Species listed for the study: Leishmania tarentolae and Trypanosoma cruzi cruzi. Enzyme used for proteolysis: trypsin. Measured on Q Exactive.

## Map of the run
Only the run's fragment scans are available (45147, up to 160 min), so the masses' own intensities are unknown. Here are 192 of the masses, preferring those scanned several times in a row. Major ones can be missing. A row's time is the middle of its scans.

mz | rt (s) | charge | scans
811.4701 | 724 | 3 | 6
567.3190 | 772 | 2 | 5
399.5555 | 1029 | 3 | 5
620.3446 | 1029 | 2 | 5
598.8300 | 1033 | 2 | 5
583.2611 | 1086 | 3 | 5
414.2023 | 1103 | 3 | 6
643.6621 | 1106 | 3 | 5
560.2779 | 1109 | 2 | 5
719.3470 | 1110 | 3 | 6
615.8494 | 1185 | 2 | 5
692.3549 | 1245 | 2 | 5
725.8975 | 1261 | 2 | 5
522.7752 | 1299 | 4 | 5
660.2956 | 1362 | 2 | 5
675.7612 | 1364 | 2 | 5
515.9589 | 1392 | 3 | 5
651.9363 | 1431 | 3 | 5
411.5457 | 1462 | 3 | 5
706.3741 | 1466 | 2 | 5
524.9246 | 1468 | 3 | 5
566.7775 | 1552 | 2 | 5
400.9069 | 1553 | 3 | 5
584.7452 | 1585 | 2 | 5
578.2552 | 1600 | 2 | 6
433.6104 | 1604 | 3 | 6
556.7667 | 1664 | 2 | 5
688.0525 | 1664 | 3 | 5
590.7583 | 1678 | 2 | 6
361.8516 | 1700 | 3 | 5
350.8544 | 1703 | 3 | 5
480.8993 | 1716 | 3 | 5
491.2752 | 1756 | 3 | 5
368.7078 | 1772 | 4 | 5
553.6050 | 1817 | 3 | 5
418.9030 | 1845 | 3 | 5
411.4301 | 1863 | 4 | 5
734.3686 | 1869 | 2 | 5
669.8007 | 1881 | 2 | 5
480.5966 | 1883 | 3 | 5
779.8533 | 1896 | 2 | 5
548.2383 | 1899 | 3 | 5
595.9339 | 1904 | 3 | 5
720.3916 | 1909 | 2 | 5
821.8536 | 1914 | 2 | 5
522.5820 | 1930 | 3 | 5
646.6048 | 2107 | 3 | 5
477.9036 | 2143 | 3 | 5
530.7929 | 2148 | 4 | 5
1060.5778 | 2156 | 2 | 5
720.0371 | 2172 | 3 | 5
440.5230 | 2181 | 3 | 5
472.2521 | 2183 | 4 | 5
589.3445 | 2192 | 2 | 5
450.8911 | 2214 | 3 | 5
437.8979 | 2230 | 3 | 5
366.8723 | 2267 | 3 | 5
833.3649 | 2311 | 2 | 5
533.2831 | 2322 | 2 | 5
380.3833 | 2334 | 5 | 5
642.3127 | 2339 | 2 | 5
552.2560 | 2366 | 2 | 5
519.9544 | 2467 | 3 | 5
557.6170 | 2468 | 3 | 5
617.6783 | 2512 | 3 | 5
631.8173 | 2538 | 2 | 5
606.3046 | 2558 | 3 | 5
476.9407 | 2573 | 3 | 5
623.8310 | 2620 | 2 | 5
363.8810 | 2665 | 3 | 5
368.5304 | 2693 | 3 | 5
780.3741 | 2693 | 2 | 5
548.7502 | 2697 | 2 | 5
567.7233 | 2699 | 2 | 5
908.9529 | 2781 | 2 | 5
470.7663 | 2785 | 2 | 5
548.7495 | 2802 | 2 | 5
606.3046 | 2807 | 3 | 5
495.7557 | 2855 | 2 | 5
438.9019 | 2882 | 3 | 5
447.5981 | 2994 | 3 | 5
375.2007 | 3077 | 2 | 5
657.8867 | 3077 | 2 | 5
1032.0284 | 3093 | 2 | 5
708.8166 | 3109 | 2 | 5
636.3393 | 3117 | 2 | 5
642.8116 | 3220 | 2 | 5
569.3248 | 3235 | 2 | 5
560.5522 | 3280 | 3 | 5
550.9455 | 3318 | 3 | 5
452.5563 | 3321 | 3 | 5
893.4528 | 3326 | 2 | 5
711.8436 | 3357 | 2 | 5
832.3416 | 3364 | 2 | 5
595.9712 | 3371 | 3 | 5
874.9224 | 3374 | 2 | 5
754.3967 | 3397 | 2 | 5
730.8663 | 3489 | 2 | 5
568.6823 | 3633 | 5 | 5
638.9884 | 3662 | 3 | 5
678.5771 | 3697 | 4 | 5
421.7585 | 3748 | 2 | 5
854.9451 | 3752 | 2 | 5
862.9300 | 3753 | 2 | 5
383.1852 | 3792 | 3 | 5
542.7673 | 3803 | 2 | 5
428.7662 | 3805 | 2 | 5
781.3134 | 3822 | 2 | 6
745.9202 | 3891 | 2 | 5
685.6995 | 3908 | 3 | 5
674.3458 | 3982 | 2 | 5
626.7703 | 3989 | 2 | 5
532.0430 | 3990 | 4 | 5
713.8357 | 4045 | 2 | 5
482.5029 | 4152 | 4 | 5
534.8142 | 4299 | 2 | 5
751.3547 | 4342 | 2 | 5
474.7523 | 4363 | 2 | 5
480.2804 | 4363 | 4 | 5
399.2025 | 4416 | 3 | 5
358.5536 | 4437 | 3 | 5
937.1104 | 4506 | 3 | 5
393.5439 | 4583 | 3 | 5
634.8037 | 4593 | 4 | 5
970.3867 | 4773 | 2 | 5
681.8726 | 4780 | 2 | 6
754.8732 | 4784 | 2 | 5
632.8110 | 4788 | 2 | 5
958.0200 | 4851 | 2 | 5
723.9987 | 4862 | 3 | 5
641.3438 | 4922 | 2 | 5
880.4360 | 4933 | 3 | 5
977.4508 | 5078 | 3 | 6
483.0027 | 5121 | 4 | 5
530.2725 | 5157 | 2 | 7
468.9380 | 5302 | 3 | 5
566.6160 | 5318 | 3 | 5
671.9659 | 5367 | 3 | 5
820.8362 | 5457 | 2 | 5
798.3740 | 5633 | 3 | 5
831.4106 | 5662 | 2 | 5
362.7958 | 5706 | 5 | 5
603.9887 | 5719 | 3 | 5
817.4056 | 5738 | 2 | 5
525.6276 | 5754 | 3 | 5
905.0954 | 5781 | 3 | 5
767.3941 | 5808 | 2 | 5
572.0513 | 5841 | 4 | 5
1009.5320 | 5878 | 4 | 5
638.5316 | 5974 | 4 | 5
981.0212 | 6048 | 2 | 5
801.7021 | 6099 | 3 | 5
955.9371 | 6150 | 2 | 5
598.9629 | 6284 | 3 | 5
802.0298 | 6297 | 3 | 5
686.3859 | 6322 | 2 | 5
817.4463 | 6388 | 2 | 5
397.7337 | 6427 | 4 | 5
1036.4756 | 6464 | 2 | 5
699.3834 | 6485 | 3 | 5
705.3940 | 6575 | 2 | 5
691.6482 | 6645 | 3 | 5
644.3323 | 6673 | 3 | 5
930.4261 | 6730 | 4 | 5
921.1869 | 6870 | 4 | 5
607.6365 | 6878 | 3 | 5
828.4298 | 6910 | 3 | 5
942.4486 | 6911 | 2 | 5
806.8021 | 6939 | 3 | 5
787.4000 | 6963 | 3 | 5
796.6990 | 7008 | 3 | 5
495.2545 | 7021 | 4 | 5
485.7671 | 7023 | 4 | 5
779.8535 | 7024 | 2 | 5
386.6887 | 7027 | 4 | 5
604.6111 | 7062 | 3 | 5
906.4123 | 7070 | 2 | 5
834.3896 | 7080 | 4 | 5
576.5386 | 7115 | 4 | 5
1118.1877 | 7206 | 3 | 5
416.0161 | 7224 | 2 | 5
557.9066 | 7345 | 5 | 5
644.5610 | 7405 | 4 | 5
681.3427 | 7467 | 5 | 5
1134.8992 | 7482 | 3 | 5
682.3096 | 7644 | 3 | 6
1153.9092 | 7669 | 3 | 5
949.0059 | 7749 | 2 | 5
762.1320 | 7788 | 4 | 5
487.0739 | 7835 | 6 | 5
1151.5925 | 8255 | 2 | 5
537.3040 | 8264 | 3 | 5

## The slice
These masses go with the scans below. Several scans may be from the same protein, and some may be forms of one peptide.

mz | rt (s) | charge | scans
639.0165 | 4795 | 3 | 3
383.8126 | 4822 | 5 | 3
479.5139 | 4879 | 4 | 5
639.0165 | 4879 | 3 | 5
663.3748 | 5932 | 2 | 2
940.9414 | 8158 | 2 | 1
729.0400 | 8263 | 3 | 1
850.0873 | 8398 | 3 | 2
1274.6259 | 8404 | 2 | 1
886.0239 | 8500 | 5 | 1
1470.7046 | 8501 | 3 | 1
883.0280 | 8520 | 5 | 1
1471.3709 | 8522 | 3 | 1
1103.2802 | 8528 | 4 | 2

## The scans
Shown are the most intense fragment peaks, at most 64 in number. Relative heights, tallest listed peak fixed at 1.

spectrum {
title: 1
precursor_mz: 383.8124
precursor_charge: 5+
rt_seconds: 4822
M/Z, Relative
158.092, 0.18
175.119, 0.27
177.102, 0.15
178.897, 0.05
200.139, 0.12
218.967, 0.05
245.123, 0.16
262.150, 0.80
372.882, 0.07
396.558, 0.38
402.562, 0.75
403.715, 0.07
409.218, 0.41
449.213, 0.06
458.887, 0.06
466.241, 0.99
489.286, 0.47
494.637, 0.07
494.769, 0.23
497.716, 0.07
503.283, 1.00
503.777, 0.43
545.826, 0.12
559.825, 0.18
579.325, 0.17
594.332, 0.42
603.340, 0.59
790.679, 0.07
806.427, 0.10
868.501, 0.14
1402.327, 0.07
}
Matched peaks: y1-NH3 at 158.092; y1 at 175.119; b2 at 200.139; y2-NH3 at 245.123; y2 at 262.150; b11+++ at 402.562; y3 at 409.218; y4-NH3 at 449.213; y4 at 466.241; b9-NH3++ at 494.769; b9++ at 503.283; b10++ at 559.825; y5 at 579.325; b11-H2O++ at 594.332; b11++ at 603.340; b8 at 868.501
Sequence: AKVERVGQHISMIGFSR, 99%

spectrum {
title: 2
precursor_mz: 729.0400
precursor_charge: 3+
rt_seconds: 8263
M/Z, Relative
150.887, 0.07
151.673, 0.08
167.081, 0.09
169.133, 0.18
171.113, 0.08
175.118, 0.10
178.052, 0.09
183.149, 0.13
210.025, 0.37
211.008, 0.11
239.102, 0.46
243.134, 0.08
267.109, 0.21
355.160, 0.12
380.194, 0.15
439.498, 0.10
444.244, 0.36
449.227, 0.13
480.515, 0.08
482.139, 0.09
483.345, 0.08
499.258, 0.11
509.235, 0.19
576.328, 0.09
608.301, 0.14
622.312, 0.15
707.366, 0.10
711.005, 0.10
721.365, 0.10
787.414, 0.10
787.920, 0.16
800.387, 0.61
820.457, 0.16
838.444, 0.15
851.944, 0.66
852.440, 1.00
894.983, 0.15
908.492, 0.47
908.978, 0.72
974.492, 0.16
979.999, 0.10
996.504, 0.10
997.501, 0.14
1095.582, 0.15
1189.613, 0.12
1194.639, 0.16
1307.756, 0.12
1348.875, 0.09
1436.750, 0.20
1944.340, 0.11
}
Matched peaks: y2 at 239.102; int(LEH) at 380.194; b8++ at 449.227; int(LEHE) at 509.235; b14++ at 787.414; b14++ 13C at 787.920; b7 at 800.387; b15++ at 851.944; b15++ 13C at 852.440; b16++ at 908.492; b9 at 996.504; b10 at 1095.582; y10 at 1189.613; b11 at 1194.639; b12 at 1307.756; b13 at 1436.750
Sequence: TAIRDENPVVVLEHELMYG, 99%

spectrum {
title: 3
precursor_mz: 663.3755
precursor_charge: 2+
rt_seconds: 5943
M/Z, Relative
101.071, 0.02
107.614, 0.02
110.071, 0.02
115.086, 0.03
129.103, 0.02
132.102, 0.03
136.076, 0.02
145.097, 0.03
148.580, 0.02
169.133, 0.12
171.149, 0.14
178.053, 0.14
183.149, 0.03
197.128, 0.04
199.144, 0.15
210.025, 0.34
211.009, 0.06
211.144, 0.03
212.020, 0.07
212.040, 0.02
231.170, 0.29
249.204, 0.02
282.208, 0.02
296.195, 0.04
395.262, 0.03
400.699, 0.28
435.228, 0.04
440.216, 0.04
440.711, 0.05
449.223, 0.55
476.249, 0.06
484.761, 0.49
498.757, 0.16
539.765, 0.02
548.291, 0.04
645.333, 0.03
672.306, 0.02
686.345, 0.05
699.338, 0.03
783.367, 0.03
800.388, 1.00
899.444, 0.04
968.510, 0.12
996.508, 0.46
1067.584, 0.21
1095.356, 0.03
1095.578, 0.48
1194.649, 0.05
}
Relative to scan 2, the neutral mass is about 859.36 Da lighter. Shared peaks include that scan's b7, b8++, b9, b10 and b11.
Matched peaks: y1 at 132.102; a2 at 145.097; int(PV-CO) at 169.133; int(VV-CO) at 171.149; int(PV) at 197.128; int(VV) at 199.144; y2 at 231.170; int(PVV) at 296.195; int(PVVV) at 395.262; b7++ at 400.699; b8-H2O++ at 440.216; b8-NH3++ at 440.711; b8++ at 449.223; b9++ at 498.757; b10++ at 548.291; b6 at 686.345; b7-NH3 at 783.367; b7 at 800.388; a9 at 968.510; b9 at 996.508; a10 at 1067.584; b10 at 1095.578; b11 at 1194.649
Sequence: TAIRDENPVVVL, 99%

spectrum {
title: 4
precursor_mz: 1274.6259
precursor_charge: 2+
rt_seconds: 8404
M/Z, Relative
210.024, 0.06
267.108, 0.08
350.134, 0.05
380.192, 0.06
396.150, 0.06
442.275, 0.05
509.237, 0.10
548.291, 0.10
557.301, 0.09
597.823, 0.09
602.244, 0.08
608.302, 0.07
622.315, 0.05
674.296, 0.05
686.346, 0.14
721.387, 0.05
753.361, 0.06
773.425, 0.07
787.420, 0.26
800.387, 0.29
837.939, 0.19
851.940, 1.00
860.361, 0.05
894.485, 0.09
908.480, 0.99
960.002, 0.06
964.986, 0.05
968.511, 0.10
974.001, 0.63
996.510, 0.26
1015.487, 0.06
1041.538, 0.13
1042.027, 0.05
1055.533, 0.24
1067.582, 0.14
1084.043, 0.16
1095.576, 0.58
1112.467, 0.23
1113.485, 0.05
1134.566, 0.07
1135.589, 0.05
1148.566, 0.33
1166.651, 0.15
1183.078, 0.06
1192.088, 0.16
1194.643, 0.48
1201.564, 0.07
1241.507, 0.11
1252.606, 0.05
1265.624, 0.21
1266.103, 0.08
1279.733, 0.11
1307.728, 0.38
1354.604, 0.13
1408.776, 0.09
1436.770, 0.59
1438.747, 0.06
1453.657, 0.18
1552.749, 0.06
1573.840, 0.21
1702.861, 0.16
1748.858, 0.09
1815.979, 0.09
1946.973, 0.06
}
Relative to scan 2, this peptide measures about 363.14 Da heavier. Recurring here: that scan's b9, b10, b11, b12, b13, b14++, b15++ and b16++. Shifted by that mass: that scan's y2 to 602.244 (y5 here), y10 to 1552.749 (y13 here).
Matched peaks: int(EH) at 267.108; int(YGE) at 350.134; int(LEH) at 380.192; int(EHE) at 396.150; b4 at 442.275; int(LEHE) at 509.237; b5 at 557.301; b11++ at 597.823; y5 at 602.244; b6 at 686.346; b14++ at 787.420; b7 at 800.387; b15++ at 851.940; b16++ at 908.480; b17-H2O++ at 964.986; a9 at 968.511; b17++ at 974.001; b9 at 996.510; b18++ at 1055.533; a10 at 1067.582; b19++ at 1084.043; b10 at 1095.576; y9 at 1112.467; b20++ at 1148.566; a11 at 1166.651; b21-H2O++ at 1183.078; b21++ at 1192.088; b11 at 1194.643; y10 at 1241.507; p-H2O++ at 1265.624; p-NH3++ at 1266.103; a12 at 1279.733; b12 at 1307.728; y11 at 1354.604; a13 at 1408.776; b13 at 1436.770; y12 at 1453.657; y13 at 1552.749; b14 at 1573.840; b15 at 1702.861; y15 at 1748.858; b17 at 1946.973
Sequence: TAIRDENPVVVLEHELMYGESF, 99%

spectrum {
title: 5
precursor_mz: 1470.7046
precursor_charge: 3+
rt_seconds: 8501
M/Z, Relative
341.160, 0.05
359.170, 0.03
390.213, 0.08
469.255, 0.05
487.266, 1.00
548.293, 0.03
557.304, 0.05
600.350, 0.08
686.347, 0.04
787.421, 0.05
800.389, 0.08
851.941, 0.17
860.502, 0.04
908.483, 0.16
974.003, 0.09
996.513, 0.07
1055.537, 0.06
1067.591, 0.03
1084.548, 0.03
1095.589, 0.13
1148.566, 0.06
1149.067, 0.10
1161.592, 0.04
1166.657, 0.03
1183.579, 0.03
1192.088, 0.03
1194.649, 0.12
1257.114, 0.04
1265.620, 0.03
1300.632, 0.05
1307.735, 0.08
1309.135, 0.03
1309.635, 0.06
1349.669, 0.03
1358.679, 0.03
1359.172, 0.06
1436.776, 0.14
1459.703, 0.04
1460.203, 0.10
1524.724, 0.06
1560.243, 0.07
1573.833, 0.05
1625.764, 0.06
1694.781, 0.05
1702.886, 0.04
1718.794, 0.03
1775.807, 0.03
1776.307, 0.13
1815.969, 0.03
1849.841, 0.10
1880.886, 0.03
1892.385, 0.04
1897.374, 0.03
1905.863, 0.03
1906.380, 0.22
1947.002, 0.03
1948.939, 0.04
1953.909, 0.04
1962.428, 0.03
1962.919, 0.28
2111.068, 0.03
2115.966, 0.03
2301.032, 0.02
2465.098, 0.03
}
Relative to scan 4, the neutral mass is about 1861.85 Da heavier. The peaks in common include that scan's b15, b15++, b16++, b17, b17++, b18++, b20++ and b21++.
Matched peaks: int(PWG) at 341.160; y3 at 390.213; y4-H2O at 469.255; y4 at 487.266; b10++ at 548.293; b5 at 557.304; y5 at 600.350; b6 at 686.347; b14++ at 787.421; b7 at 800.389; b15++ at 851.941; y7 at 860.502; b16++ at 908.483; b17++ at 974.003; b9 at 996.513; b18++ at 1055.537; a10 at 1067.591; b10 at 1095.589; b20++ at 1148.566; b20++ 13C at 1149.067; y10 at 1161.592; a11 at 1166.657; b21-NH3++ at 1183.579; b21++ at 1192.088; b11 at 1194.649; b22-NH3++ at 1257.114; b22++ at 1265.620; b23-NH3++ at 1300.632; b12 at 1307.735; b23++ at 1309.135; b23++ 13C at 1309.635; b24-H2O++ at 1349.669; b24++ at 1358.679; b24++ 13C at 1359.172; b13 at 1436.776; b26++ at 1459.703; b26++ 13C at 1460.203; b14 at 1573.833; y15 at 1694.781; b15 at 1702.886; b32++ at 1775.807; b16 at 1815.969; y17 at 1880.886; b34-NH3++ at 1897.374; b34++ at 1905.863; b17 at 1947.002; b35-NH3++ at 1953.909; b35++ at 1962.428; y21 at 2301.032
Sequence: TAIRDENPVVVLEHELMYGESFSVSDEAMGEDFLIPWGK, 99%

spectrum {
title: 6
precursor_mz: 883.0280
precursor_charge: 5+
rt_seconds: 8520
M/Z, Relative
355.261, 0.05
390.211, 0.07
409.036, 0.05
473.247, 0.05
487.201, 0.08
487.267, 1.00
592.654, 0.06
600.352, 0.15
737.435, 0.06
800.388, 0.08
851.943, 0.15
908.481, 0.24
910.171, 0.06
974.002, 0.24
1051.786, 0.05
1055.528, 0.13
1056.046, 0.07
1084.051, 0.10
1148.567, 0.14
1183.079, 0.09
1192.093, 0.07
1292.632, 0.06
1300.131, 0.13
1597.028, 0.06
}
Matched peaks: y3 at 390.211; y4 at 487.267; y5 at 600.352; b7 at 800.388; b15++ at 851.943; b16++ at 908.481; b17++ at 974.002; b18++ at 1055.528; b19++ at 1084.051; b20++ at 1148.567; b21-H2O++ at 1183.079; b21++ at 1192.093; y11 at 1292.632; b23-H2O++ at 1300.131
Sequence: TAIRDENPVVVLEHELMYGESFSVSDEAMGEDFLIPWGK as its M+1 isotope, 90%

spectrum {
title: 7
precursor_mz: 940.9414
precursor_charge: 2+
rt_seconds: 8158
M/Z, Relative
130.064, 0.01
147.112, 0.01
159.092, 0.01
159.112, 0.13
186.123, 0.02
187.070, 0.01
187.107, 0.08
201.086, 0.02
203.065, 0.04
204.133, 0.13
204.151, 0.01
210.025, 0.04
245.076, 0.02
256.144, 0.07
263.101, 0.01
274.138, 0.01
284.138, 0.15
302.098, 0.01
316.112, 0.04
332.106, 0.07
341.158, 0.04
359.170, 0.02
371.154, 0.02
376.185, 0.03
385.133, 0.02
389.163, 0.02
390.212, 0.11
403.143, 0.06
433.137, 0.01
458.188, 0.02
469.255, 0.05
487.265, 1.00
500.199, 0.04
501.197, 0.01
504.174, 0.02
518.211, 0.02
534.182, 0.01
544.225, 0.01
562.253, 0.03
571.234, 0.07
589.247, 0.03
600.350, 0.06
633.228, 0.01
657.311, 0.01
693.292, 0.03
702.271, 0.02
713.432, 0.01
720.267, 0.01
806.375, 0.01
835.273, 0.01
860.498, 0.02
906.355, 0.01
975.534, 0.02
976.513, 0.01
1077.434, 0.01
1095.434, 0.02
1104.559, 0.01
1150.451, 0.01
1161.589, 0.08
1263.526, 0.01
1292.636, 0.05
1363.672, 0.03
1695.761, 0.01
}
Against scan 5, this peptide measures about 2529.22 Da lighter. Recurring here: that scan's y3, y4, y5, y7 and y10.
Matched peaks: y1 at 147.112; Imm-W at 159.092; a2 at 159.112; y2-H2O at 186.123; int(GE) at 187.070; b2 at 187.107; int(EA) at 201.086; int(SD) at 203.065; y2 at 204.133; int(DE) at 245.076; int(PW-CO) at 256.144; int(DF) at 263.101; b3 at 274.138; int(PW) at 284.138; int(GED) at 302.098; int(DEA) at 316.112; int(SDE) at 332.106; int(PWG) at 341.158; b4-H2O at 371.154; int(DFL) at 376.185; b4 at 389.163; y3 at 390.212; int(SDEA) at 403.143; int(MGED) at 433.137; y4-H2O at 469.255; y4 at 487.265; b5-H2O at 500.199; b5 at 518.211; b6-H2O at 571.234; b6 at 589.247; y5 at 600.350; b7-H2O at 702.271; y6 at 713.432; y7 at 860.498; b9 at 906.355; y8 at 975.534; y9 at 1104.559; y10 at 1161.589; b12-H2O at 1263.526; y11 at 1292.636; y12 at 1363.672
Sequence: SVSDEAMGEDFLIPWGK, 99%

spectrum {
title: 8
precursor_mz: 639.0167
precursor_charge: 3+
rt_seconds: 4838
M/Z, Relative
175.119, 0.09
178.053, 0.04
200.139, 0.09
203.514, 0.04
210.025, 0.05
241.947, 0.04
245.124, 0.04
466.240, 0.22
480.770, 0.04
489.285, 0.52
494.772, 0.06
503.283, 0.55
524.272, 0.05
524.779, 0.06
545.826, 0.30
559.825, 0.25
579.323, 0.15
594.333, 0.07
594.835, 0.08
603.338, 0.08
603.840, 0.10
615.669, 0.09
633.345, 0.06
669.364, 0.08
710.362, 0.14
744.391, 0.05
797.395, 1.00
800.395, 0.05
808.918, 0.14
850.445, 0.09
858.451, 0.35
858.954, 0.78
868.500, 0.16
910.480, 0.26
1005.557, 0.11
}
Same neutral mass as scan 1, in a different charge state and at about the same time. Shared peaks include that scan's b2, b8, b9++, b10++, b11++, y1, y4 and y5.
Matched peaks: y1 at 175.119; b2 at 200.139; y2-NH3 at 245.124; y4 at 466.240; b9-NH3++ at 494.772; b9++ at 503.283; y9++ at 524.272; y9++ 13C at 524.779; b10++ at 559.825; y5 at 579.323; b11-H2O++ at 594.333; b11-H2O++ 13C at 594.835; b11++ at 603.338; b11++ 13C at 603.840; p-NH3+++ at 633.345; y6 at 710.362; y13++ at 744.391; y7 at 797.395; y14++ at 808.918; y15++ at 858.451; b8 at 868.500; y8 at 910.480; b9 at 1005.557
Sequence: AKVERVGQHISMIGFSR, 99%

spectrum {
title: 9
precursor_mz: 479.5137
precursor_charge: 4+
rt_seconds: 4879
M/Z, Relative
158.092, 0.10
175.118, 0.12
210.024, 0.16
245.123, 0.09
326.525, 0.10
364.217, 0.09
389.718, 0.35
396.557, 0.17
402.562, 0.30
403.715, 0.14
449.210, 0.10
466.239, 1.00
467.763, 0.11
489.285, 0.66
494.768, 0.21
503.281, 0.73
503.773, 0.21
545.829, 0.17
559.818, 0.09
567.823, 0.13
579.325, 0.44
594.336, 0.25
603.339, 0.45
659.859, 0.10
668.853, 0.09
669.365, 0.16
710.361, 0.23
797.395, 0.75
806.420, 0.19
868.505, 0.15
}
The same neutral mass as scan 1, at another charge. Recurring here: scan 1's b8, b9++, b10++, b11++, b11+++, y1, y4 and y5.
Matched peaks: y1-NH3 at 158.092; y1 at 175.118; y2-NH3 at 245.123; b11+++ at 402.562; y4-NH3 at 449.210; y4 at 466.239; b9-NH3++ at 494.768; b9++ at 503.281; b10++ at 559.818; y5 at 579.325; b11-H2O++ at 594.336; b11++ at 603.339; b12-H2O++ at 659.859; b12++ at 668.853; y6 at 710.361; y7 at 797.395; b8 at 868.505
Sequence: AKVERVGQHISMIGFSR, 90%

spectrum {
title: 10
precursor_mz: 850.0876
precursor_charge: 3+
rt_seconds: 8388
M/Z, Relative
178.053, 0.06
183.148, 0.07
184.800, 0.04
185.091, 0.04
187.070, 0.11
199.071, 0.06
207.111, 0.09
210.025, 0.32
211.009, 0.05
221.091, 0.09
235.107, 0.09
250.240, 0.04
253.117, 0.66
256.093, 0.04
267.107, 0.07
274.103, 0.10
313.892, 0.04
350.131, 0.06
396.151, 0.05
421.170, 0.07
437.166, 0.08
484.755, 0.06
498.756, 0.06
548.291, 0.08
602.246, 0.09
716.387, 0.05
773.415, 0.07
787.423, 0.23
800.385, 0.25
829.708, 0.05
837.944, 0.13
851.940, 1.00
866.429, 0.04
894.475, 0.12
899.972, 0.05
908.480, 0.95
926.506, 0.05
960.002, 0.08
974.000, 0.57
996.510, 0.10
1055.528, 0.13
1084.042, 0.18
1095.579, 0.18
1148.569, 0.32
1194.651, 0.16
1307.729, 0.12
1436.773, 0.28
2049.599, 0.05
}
Same neutral mass as scan 4, in a different charge state and at about the same time. Shared peaks include scan 4's b14++, b15++, b16++, b17++, b18++, b19++, b20++ and y5.
Matched peaks: int(GE) at 187.070; int(YG) at 221.091; y2-H2O at 235.107; y2 at 253.117; int(GES-H2O) at 256.093; int(EH) at 267.107; int(GES) at 274.103; int(YGE) at 350.131; int(EHE) at 396.151; y4-H2O at 421.170; int(YGES) at 437.166; b9++ at 498.756; b10++ at 548.291; y5 at 602.246; b14++ at 787.423; b7 at 800.385; b15++ at 851.940; b16-NH3++ at 899.972; b16++ at 908.480; b17++ at 974.000; b9 at 996.510; b18++ at 1055.528; b19++ at 1084.042; b10 at 1095.579; b20++ at 1148.569; b11 at 1194.651; b12 at 1307.729; b13 at 1436.773
Sequence: TAIRDENPVVVLEHELMYGESF, 99%

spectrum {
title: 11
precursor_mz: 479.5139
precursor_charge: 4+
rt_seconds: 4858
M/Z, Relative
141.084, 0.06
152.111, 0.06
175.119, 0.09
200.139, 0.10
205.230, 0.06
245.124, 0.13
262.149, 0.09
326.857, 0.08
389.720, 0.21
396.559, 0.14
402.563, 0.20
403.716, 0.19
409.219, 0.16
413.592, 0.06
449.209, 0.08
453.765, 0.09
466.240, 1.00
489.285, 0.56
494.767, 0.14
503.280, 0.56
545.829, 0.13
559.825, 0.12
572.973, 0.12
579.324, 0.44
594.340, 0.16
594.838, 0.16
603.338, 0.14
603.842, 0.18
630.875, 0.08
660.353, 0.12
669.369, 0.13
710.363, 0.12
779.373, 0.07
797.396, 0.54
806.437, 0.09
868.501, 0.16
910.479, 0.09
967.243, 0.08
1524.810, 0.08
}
Same precursor as scan 9 and at about the same time. Recurring here: scan 9's b10++, b11++, b11+++, y1, y4, y5, y6 and y7.
Matched peaks: y1 at 175.119; b2 at 200.139; y2-NH3 at 245.124; y2 at 262.149; b11+++ at 402.563; y3 at 409.219; y4-NH3 at 449.209; y4 at 466.240; b9-NH3++ at 494.767; b9++ at 503.280; b10++ at 559.825; y5 at 579.324; b11-H2O++ at 594.340; b11-H2O++ 13C at 594.838; b11++ at 603.338; b11++ 13C at 603.842; b12-NH3++ at 660.353; y6 at 710.363; y7 at 797.396; b8 at 868.501; y8 at 910.479
Sequence: AKVERVGQHISMIGFSR, 99%

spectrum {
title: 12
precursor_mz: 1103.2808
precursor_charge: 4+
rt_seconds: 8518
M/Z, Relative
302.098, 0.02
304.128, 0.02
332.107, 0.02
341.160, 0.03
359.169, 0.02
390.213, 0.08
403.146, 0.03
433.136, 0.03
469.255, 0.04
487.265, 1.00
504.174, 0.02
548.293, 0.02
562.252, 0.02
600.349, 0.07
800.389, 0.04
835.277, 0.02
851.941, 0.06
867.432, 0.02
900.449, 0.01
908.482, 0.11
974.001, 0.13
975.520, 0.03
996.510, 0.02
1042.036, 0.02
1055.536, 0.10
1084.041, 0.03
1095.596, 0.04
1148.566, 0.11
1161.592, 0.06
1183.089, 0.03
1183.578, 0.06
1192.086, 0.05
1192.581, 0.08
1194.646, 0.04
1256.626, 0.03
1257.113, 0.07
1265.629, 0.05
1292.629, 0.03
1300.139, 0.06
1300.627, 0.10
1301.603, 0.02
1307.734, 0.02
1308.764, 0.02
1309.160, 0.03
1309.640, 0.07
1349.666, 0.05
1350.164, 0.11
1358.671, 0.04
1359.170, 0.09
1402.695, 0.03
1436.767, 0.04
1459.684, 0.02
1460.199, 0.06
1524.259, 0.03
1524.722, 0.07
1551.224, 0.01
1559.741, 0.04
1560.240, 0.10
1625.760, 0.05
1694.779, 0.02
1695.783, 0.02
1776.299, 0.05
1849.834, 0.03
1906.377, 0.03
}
Same neutral mass as scan 5, in a different charge state and at about the same time. Recurring here: scan 5's b22++, b24++, b26++, y3, y4, y5, y10 and y15.
Matched peaks: int(GED) at 302.098; int(SDE) at 332.107; int(PWG) at 341.160; y3 at 390.213; int(SDEA) at 403.146; int(MGED) at 433.136; y4-H2O at 469.255; y4 at 487.265; b10++ at 548.293; y5 at 600.349; b7 at 800.389; b15++ at 851.941; b16++ at 908.482; b17++ at 974.001; y8 at 975.520; b9 at 996.510; b18++ at 1055.536; b19++ at 1084.041; b20++ at 1148.566; y10 at 1161.592; b21-H2O++ at 1183.089; b21-NH3++ at 1183.578; b21++ at 1192.086; b21++ 13C at 1192.581; b11 at 1194.646; b22-H2O++ at 1256.626; b22-NH3++ at 1257.113; b22++ at 1265.629; y11 at 1292.629; b23-H2O++ at 1300.139; b23-NH3++ at 1300.627; b12 at 1307.734; b24-H2O++ at 1349.666; b24-NH3++ at 1350.164; b24++ at 1358.671; b24++ 13C at 1359.170; b13 at 1436.767; b26++ at 1459.684; b28-NH3++ at 1551.224; b28++ at 1559.741; b28++ 13C at 1560.240; y15 at 1694.779; y15 13C at 1695.783
Sequence: TAIRDENPVVVLEHELMYGESFSVSDEAMGEDFLIPWGK, 99%

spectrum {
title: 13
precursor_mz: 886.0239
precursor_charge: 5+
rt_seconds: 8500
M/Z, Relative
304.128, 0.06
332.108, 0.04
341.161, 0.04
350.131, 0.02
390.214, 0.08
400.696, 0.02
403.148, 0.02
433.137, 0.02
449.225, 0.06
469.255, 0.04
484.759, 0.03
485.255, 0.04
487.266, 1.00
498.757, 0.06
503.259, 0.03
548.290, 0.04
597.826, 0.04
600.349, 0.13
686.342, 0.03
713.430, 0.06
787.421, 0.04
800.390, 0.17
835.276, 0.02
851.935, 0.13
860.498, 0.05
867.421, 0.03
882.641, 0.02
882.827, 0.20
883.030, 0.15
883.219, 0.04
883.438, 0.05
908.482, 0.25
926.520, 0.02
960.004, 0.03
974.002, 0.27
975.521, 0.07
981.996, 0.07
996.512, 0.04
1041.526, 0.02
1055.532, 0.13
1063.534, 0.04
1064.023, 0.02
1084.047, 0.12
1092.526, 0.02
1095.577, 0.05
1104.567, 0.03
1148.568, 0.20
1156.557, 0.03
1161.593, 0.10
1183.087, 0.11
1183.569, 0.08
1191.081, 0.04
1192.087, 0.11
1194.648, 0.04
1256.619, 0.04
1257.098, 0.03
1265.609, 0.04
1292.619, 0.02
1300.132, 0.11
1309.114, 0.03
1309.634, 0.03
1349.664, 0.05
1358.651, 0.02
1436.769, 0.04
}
Relative to scan 12, the neutral mass is about 15.99 Da heavier. Recurring here: scan 12's b21++, b22++, b24++, y3, y4, y5, y8 and y10.
Matched peaks: int(SDE) at 332.108; int(PWG) at 341.161; int(YGE) at 350.131; y3 at 390.214; b7++ at 400.696; int(SDEA) at 403.148; b8++ at 449.225; y4-H2O at 469.255; y4 at 487.266; b9++ at 498.757; b10++ at 548.290; b11++ at 597.826; y5 at 600.349; b6 at 686.342; y6 at 713.430; b14++ at 787.421; b7 at 800.390; b15++ at 851.935; y7 at 860.498; b16++ at 908.482; b17++ at 974.002; y8 at 975.521; b9 at 996.512; b18++ at 1055.532; b19++ at 1084.047; b10 at 1095.577; y9 at 1104.567; b20++ at 1148.568; y10 at 1161.593; b21-H2O++ at 1183.087; b21-NH3++ at 1183.569; b21++ at 1192.087; b11 at 1194.648; b22-H2O++ at 1256.619; b22-NH3++ at 1257.098; b22++ at 1265.609; b23-H2O++ at 1300.132; b23++ at 1309.114; b24-H2O++ at 1349.664; b24++ at 1358.651; b13 at 1436.769
Sequence: TAIRDENPVVVLEHELMYGESFSVSDEAM[+15.9949]GEDFLIPWGK, 98%

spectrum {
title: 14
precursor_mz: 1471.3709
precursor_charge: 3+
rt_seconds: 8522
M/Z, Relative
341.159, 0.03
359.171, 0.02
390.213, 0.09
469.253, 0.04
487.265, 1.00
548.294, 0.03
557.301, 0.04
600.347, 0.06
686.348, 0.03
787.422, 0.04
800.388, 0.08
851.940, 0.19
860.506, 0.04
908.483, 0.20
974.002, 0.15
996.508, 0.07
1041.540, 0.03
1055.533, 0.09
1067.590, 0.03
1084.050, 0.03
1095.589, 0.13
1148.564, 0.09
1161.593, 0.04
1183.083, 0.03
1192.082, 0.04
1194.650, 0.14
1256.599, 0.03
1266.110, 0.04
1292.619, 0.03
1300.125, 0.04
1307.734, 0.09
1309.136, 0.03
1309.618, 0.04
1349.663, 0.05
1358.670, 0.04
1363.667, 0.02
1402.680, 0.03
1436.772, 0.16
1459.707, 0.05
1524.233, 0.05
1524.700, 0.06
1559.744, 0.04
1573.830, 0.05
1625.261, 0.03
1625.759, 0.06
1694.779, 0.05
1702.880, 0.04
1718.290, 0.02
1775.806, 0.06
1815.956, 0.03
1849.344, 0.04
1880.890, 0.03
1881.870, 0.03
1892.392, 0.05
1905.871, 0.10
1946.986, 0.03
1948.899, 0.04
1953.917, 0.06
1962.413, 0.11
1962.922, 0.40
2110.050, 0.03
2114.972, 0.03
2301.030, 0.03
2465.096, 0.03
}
Matched peaks: int(PWG) at 341.159; y3 at 390.213; y4-H2O at 469.253; y4 at 487.265; b10++ at 548.294; b5 at 557.301; y5 at 600.347; b6 at 686.348; b14++ at 787.422; b7 at 800.388; b15++ at 851.940; y7 at 860.506; b16++ at 908.483; b17++ at 974.002; b9 at 996.508; b18++ at 1055.533; a10 at 1067.590; b19++ at 1084.050; b10 at 1095.589; b20++ at 1148.564; y10 at 1161.593; b21-H2O++ at 1183.083; b21++ at 1192.082; b11 at 1194.650; b22-H2O++ at 1256.599; y11 at 1292.619; b23-H2O++ at 1300.125; b12 at 1307.734; b23++ at 1309.136; b24-H2O++ at 1349.663; b24++ at 1358.670; y12 at 1363.667; b13 at 1436.772; b26++ at 1459.707; b27++ at 1524.233; b28++ at 1559.744; b14 at 1573.830; b29++ at 1625.261; b29++ 13C at 1625.759; y15 at 1694.779; b15 at 1702.880; b31++ at 1718.290; b32++ at 1775.806; b16 at 1815.956; b33++ at 1849.344; y17 at 1880.890; b34++ at 1905.871; b17 at 1946.986; b35-NH3++ at 1953.917; b35++ at 1962.413; b35++ 13C at 1962.922; b18 at 2110.050; y19 at 2114.972; y21 at 2301.030
Sequence: TAIRDENPVVVLEHELMYGESFSVSDEAMGEDFLIPWGK as its M+2 isotope, 99%

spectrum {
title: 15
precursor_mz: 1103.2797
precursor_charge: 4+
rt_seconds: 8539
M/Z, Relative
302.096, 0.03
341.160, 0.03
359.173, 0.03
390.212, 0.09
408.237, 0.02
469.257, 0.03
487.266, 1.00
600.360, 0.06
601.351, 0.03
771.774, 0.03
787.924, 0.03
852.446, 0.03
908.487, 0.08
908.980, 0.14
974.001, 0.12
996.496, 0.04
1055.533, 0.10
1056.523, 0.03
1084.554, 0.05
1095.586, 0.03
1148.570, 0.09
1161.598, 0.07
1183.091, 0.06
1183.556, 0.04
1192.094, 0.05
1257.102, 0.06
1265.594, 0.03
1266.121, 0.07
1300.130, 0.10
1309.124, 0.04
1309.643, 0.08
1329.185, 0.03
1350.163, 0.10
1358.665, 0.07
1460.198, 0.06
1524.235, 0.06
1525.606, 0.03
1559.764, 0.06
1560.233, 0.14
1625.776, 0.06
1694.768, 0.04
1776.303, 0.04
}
The same neutral mass as scan 5, at another charge. Recurring here: scan 5's b22++, b23++, b24++, y3, y4, y5, y10 and y15.
Matched peaks: int(GED) at 302.096; int(PWG) at 341.160; y3 at 390.212; y4-H2O at 469.257; y4 at 487.266; y5 at 600.360; b16++ at 908.487; b17++ at 974.001; b9 at 996.496; b18++ at 1055.533; b10 at 1095.586; b20++ at 1148.570; y10 at 1161.598; b21-H2O++ at 1183.091; b21-NH3++ at 1183.556; b21++ at 1192.094; b22-NH3++ at 1257.102; b22++ at 1265.594; b23-H2O++ at 1300.130; b23++ at 1309.124; b24-NH3++ at 1350.163; b24++ at 1358.665; b27++ at 1524.235; b28++ at 1559.764; y15 at 1694.768
Sequence: TAIRDENPVVVLEHELMYGESFSVSDEAMGEDFLIPWGK, 90%

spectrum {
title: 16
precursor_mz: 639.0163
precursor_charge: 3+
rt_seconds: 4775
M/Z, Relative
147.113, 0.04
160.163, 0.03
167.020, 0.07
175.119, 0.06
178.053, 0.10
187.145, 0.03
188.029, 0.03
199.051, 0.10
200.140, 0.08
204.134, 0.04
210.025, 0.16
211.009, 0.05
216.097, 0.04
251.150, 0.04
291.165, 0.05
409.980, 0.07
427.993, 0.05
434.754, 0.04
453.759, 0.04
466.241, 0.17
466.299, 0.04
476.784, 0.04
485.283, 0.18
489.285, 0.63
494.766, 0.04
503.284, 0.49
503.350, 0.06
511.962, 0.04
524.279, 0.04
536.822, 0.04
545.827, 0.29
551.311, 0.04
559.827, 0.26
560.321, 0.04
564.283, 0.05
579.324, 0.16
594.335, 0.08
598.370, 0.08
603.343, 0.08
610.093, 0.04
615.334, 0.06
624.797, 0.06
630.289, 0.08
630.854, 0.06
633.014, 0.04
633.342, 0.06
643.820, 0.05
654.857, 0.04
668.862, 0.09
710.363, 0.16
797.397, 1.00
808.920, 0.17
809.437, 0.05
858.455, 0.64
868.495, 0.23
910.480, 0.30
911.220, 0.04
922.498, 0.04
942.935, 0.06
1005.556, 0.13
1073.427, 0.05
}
Same neutral mass as scan 11, at another charge. Shared peaks include scan 11's b10++, b11++, y1, y4, y5, y6, y7 and y8.
Matched peaks: y1 at 175.119; b2 at 200.140; int(HI) at 251.150; b8++ at 434.754; y4 at 466.241; b9-NH3++ at 494.766; b9++ at 503.284; y9++ at 524.279; b10-NH3++ at 551.311; b10++ at 559.827; y5 at 579.324; b11-H2O++ at 594.335; b11++ at 603.343; y16+++ at 615.334; p-H2O+++ at 633.014; p-NH3+++ at 633.342; b12++ at 668.862; y6 at 710.363; y7 at 797.397; y14++ at 808.920; y15++ at 858.455; b8 at 868.495; y8 at 910.480; y16++ at 922.498; b9 at 1005.556
Sequence: AKVERVGQHISMIGFSR, 99%

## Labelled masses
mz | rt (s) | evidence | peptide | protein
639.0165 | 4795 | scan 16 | AKVERVGQHISMIGFSR | Pyruvate dehydrogenase E1 component subunit beta (A0A2V2XA32)
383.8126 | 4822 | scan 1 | AKVERVGQHISMIGFSR | Pyruvate dehydrogenase E1 component subunit beta (A0A2V2XA32)
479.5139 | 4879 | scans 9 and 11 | AKVERVGQHISMIGFSR | Pyruvate dehydrogenase E1 component subunit beta (A0A2V2XA32)
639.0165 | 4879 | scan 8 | AKVERVGQHISMIGFSR | Pyruvate dehydrogenase E1 component subunit beta (A0A2V2XA32)
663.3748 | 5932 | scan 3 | TAIRDENPVVVL | Pyruvate dehydrogenase E1 component subunit beta (A0A2V2XA32)
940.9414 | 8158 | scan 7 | SVSDEAMGEDFLIPWGK | Pyruvate dehydrogenase E1 component subunit beta (A0A2V2XA32)
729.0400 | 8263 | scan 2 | TAIRDENPVVVLEHELMYG | Pyruvate dehydrogenase E1 component subunit beta (A0A2V2XA32)
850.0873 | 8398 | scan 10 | TAIRDENPVVVLEHELMYGESF | Pyruvate dehydrogenase E1 component subunit beta (A0A2V2XA32)
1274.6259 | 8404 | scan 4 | TAIRDENPVVVLEHELMYGESF | Pyruvate dehydrogenase E1 component subunit beta (A0A2V2XA32)
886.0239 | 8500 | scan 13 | TAIRDENPVVVLEHELMYGESFSVSDEAM[+15.9949]GEDFLIPWGK | Pyruvate dehydrogenase E1 component subunit beta (A0A2V2XA32)
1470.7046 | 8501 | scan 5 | TAIRDENPVVVLEHELMYGESFSVSDEAMGEDFLIPWGK | Pyruvate dehydrogenase E1 component subunit beta (A0A2V2XA32)
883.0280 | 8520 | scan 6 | TAIRDENPVVVLEHELMYGESFSVSDEAMGEDFLIPWGK as its M+1 isotope | Pyruvate dehydrogenase E1 component subunit beta (A0A2V2XA32)
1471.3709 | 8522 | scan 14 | TAIRDENPVVVLEHELMYGESFSVSDEAMGEDFLIPWGK as its M+2 isotope | Pyruvate dehydrogenase E1 component subunit beta (A0A2V2XA32)
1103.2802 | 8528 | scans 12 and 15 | TAIRDENPVVVLEHELMYGESFSVSDEAMGEDFLIPWGK | Pyruvate dehydrogenase E1 component subunit beta (A0A2V2XA32)

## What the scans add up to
- Scans 1, 2, 3, 4, 5, 6, 7, 8, 9, 10, 11, 12, 13, 14, 15 and 16: 6 peptides of Pyruvate dehydrogenase E1 component subunit beta (C3747_20g79, A0A2V2XA32, Trypanosoma cruzi). These scans cover residues 178-233 of its 347 residues.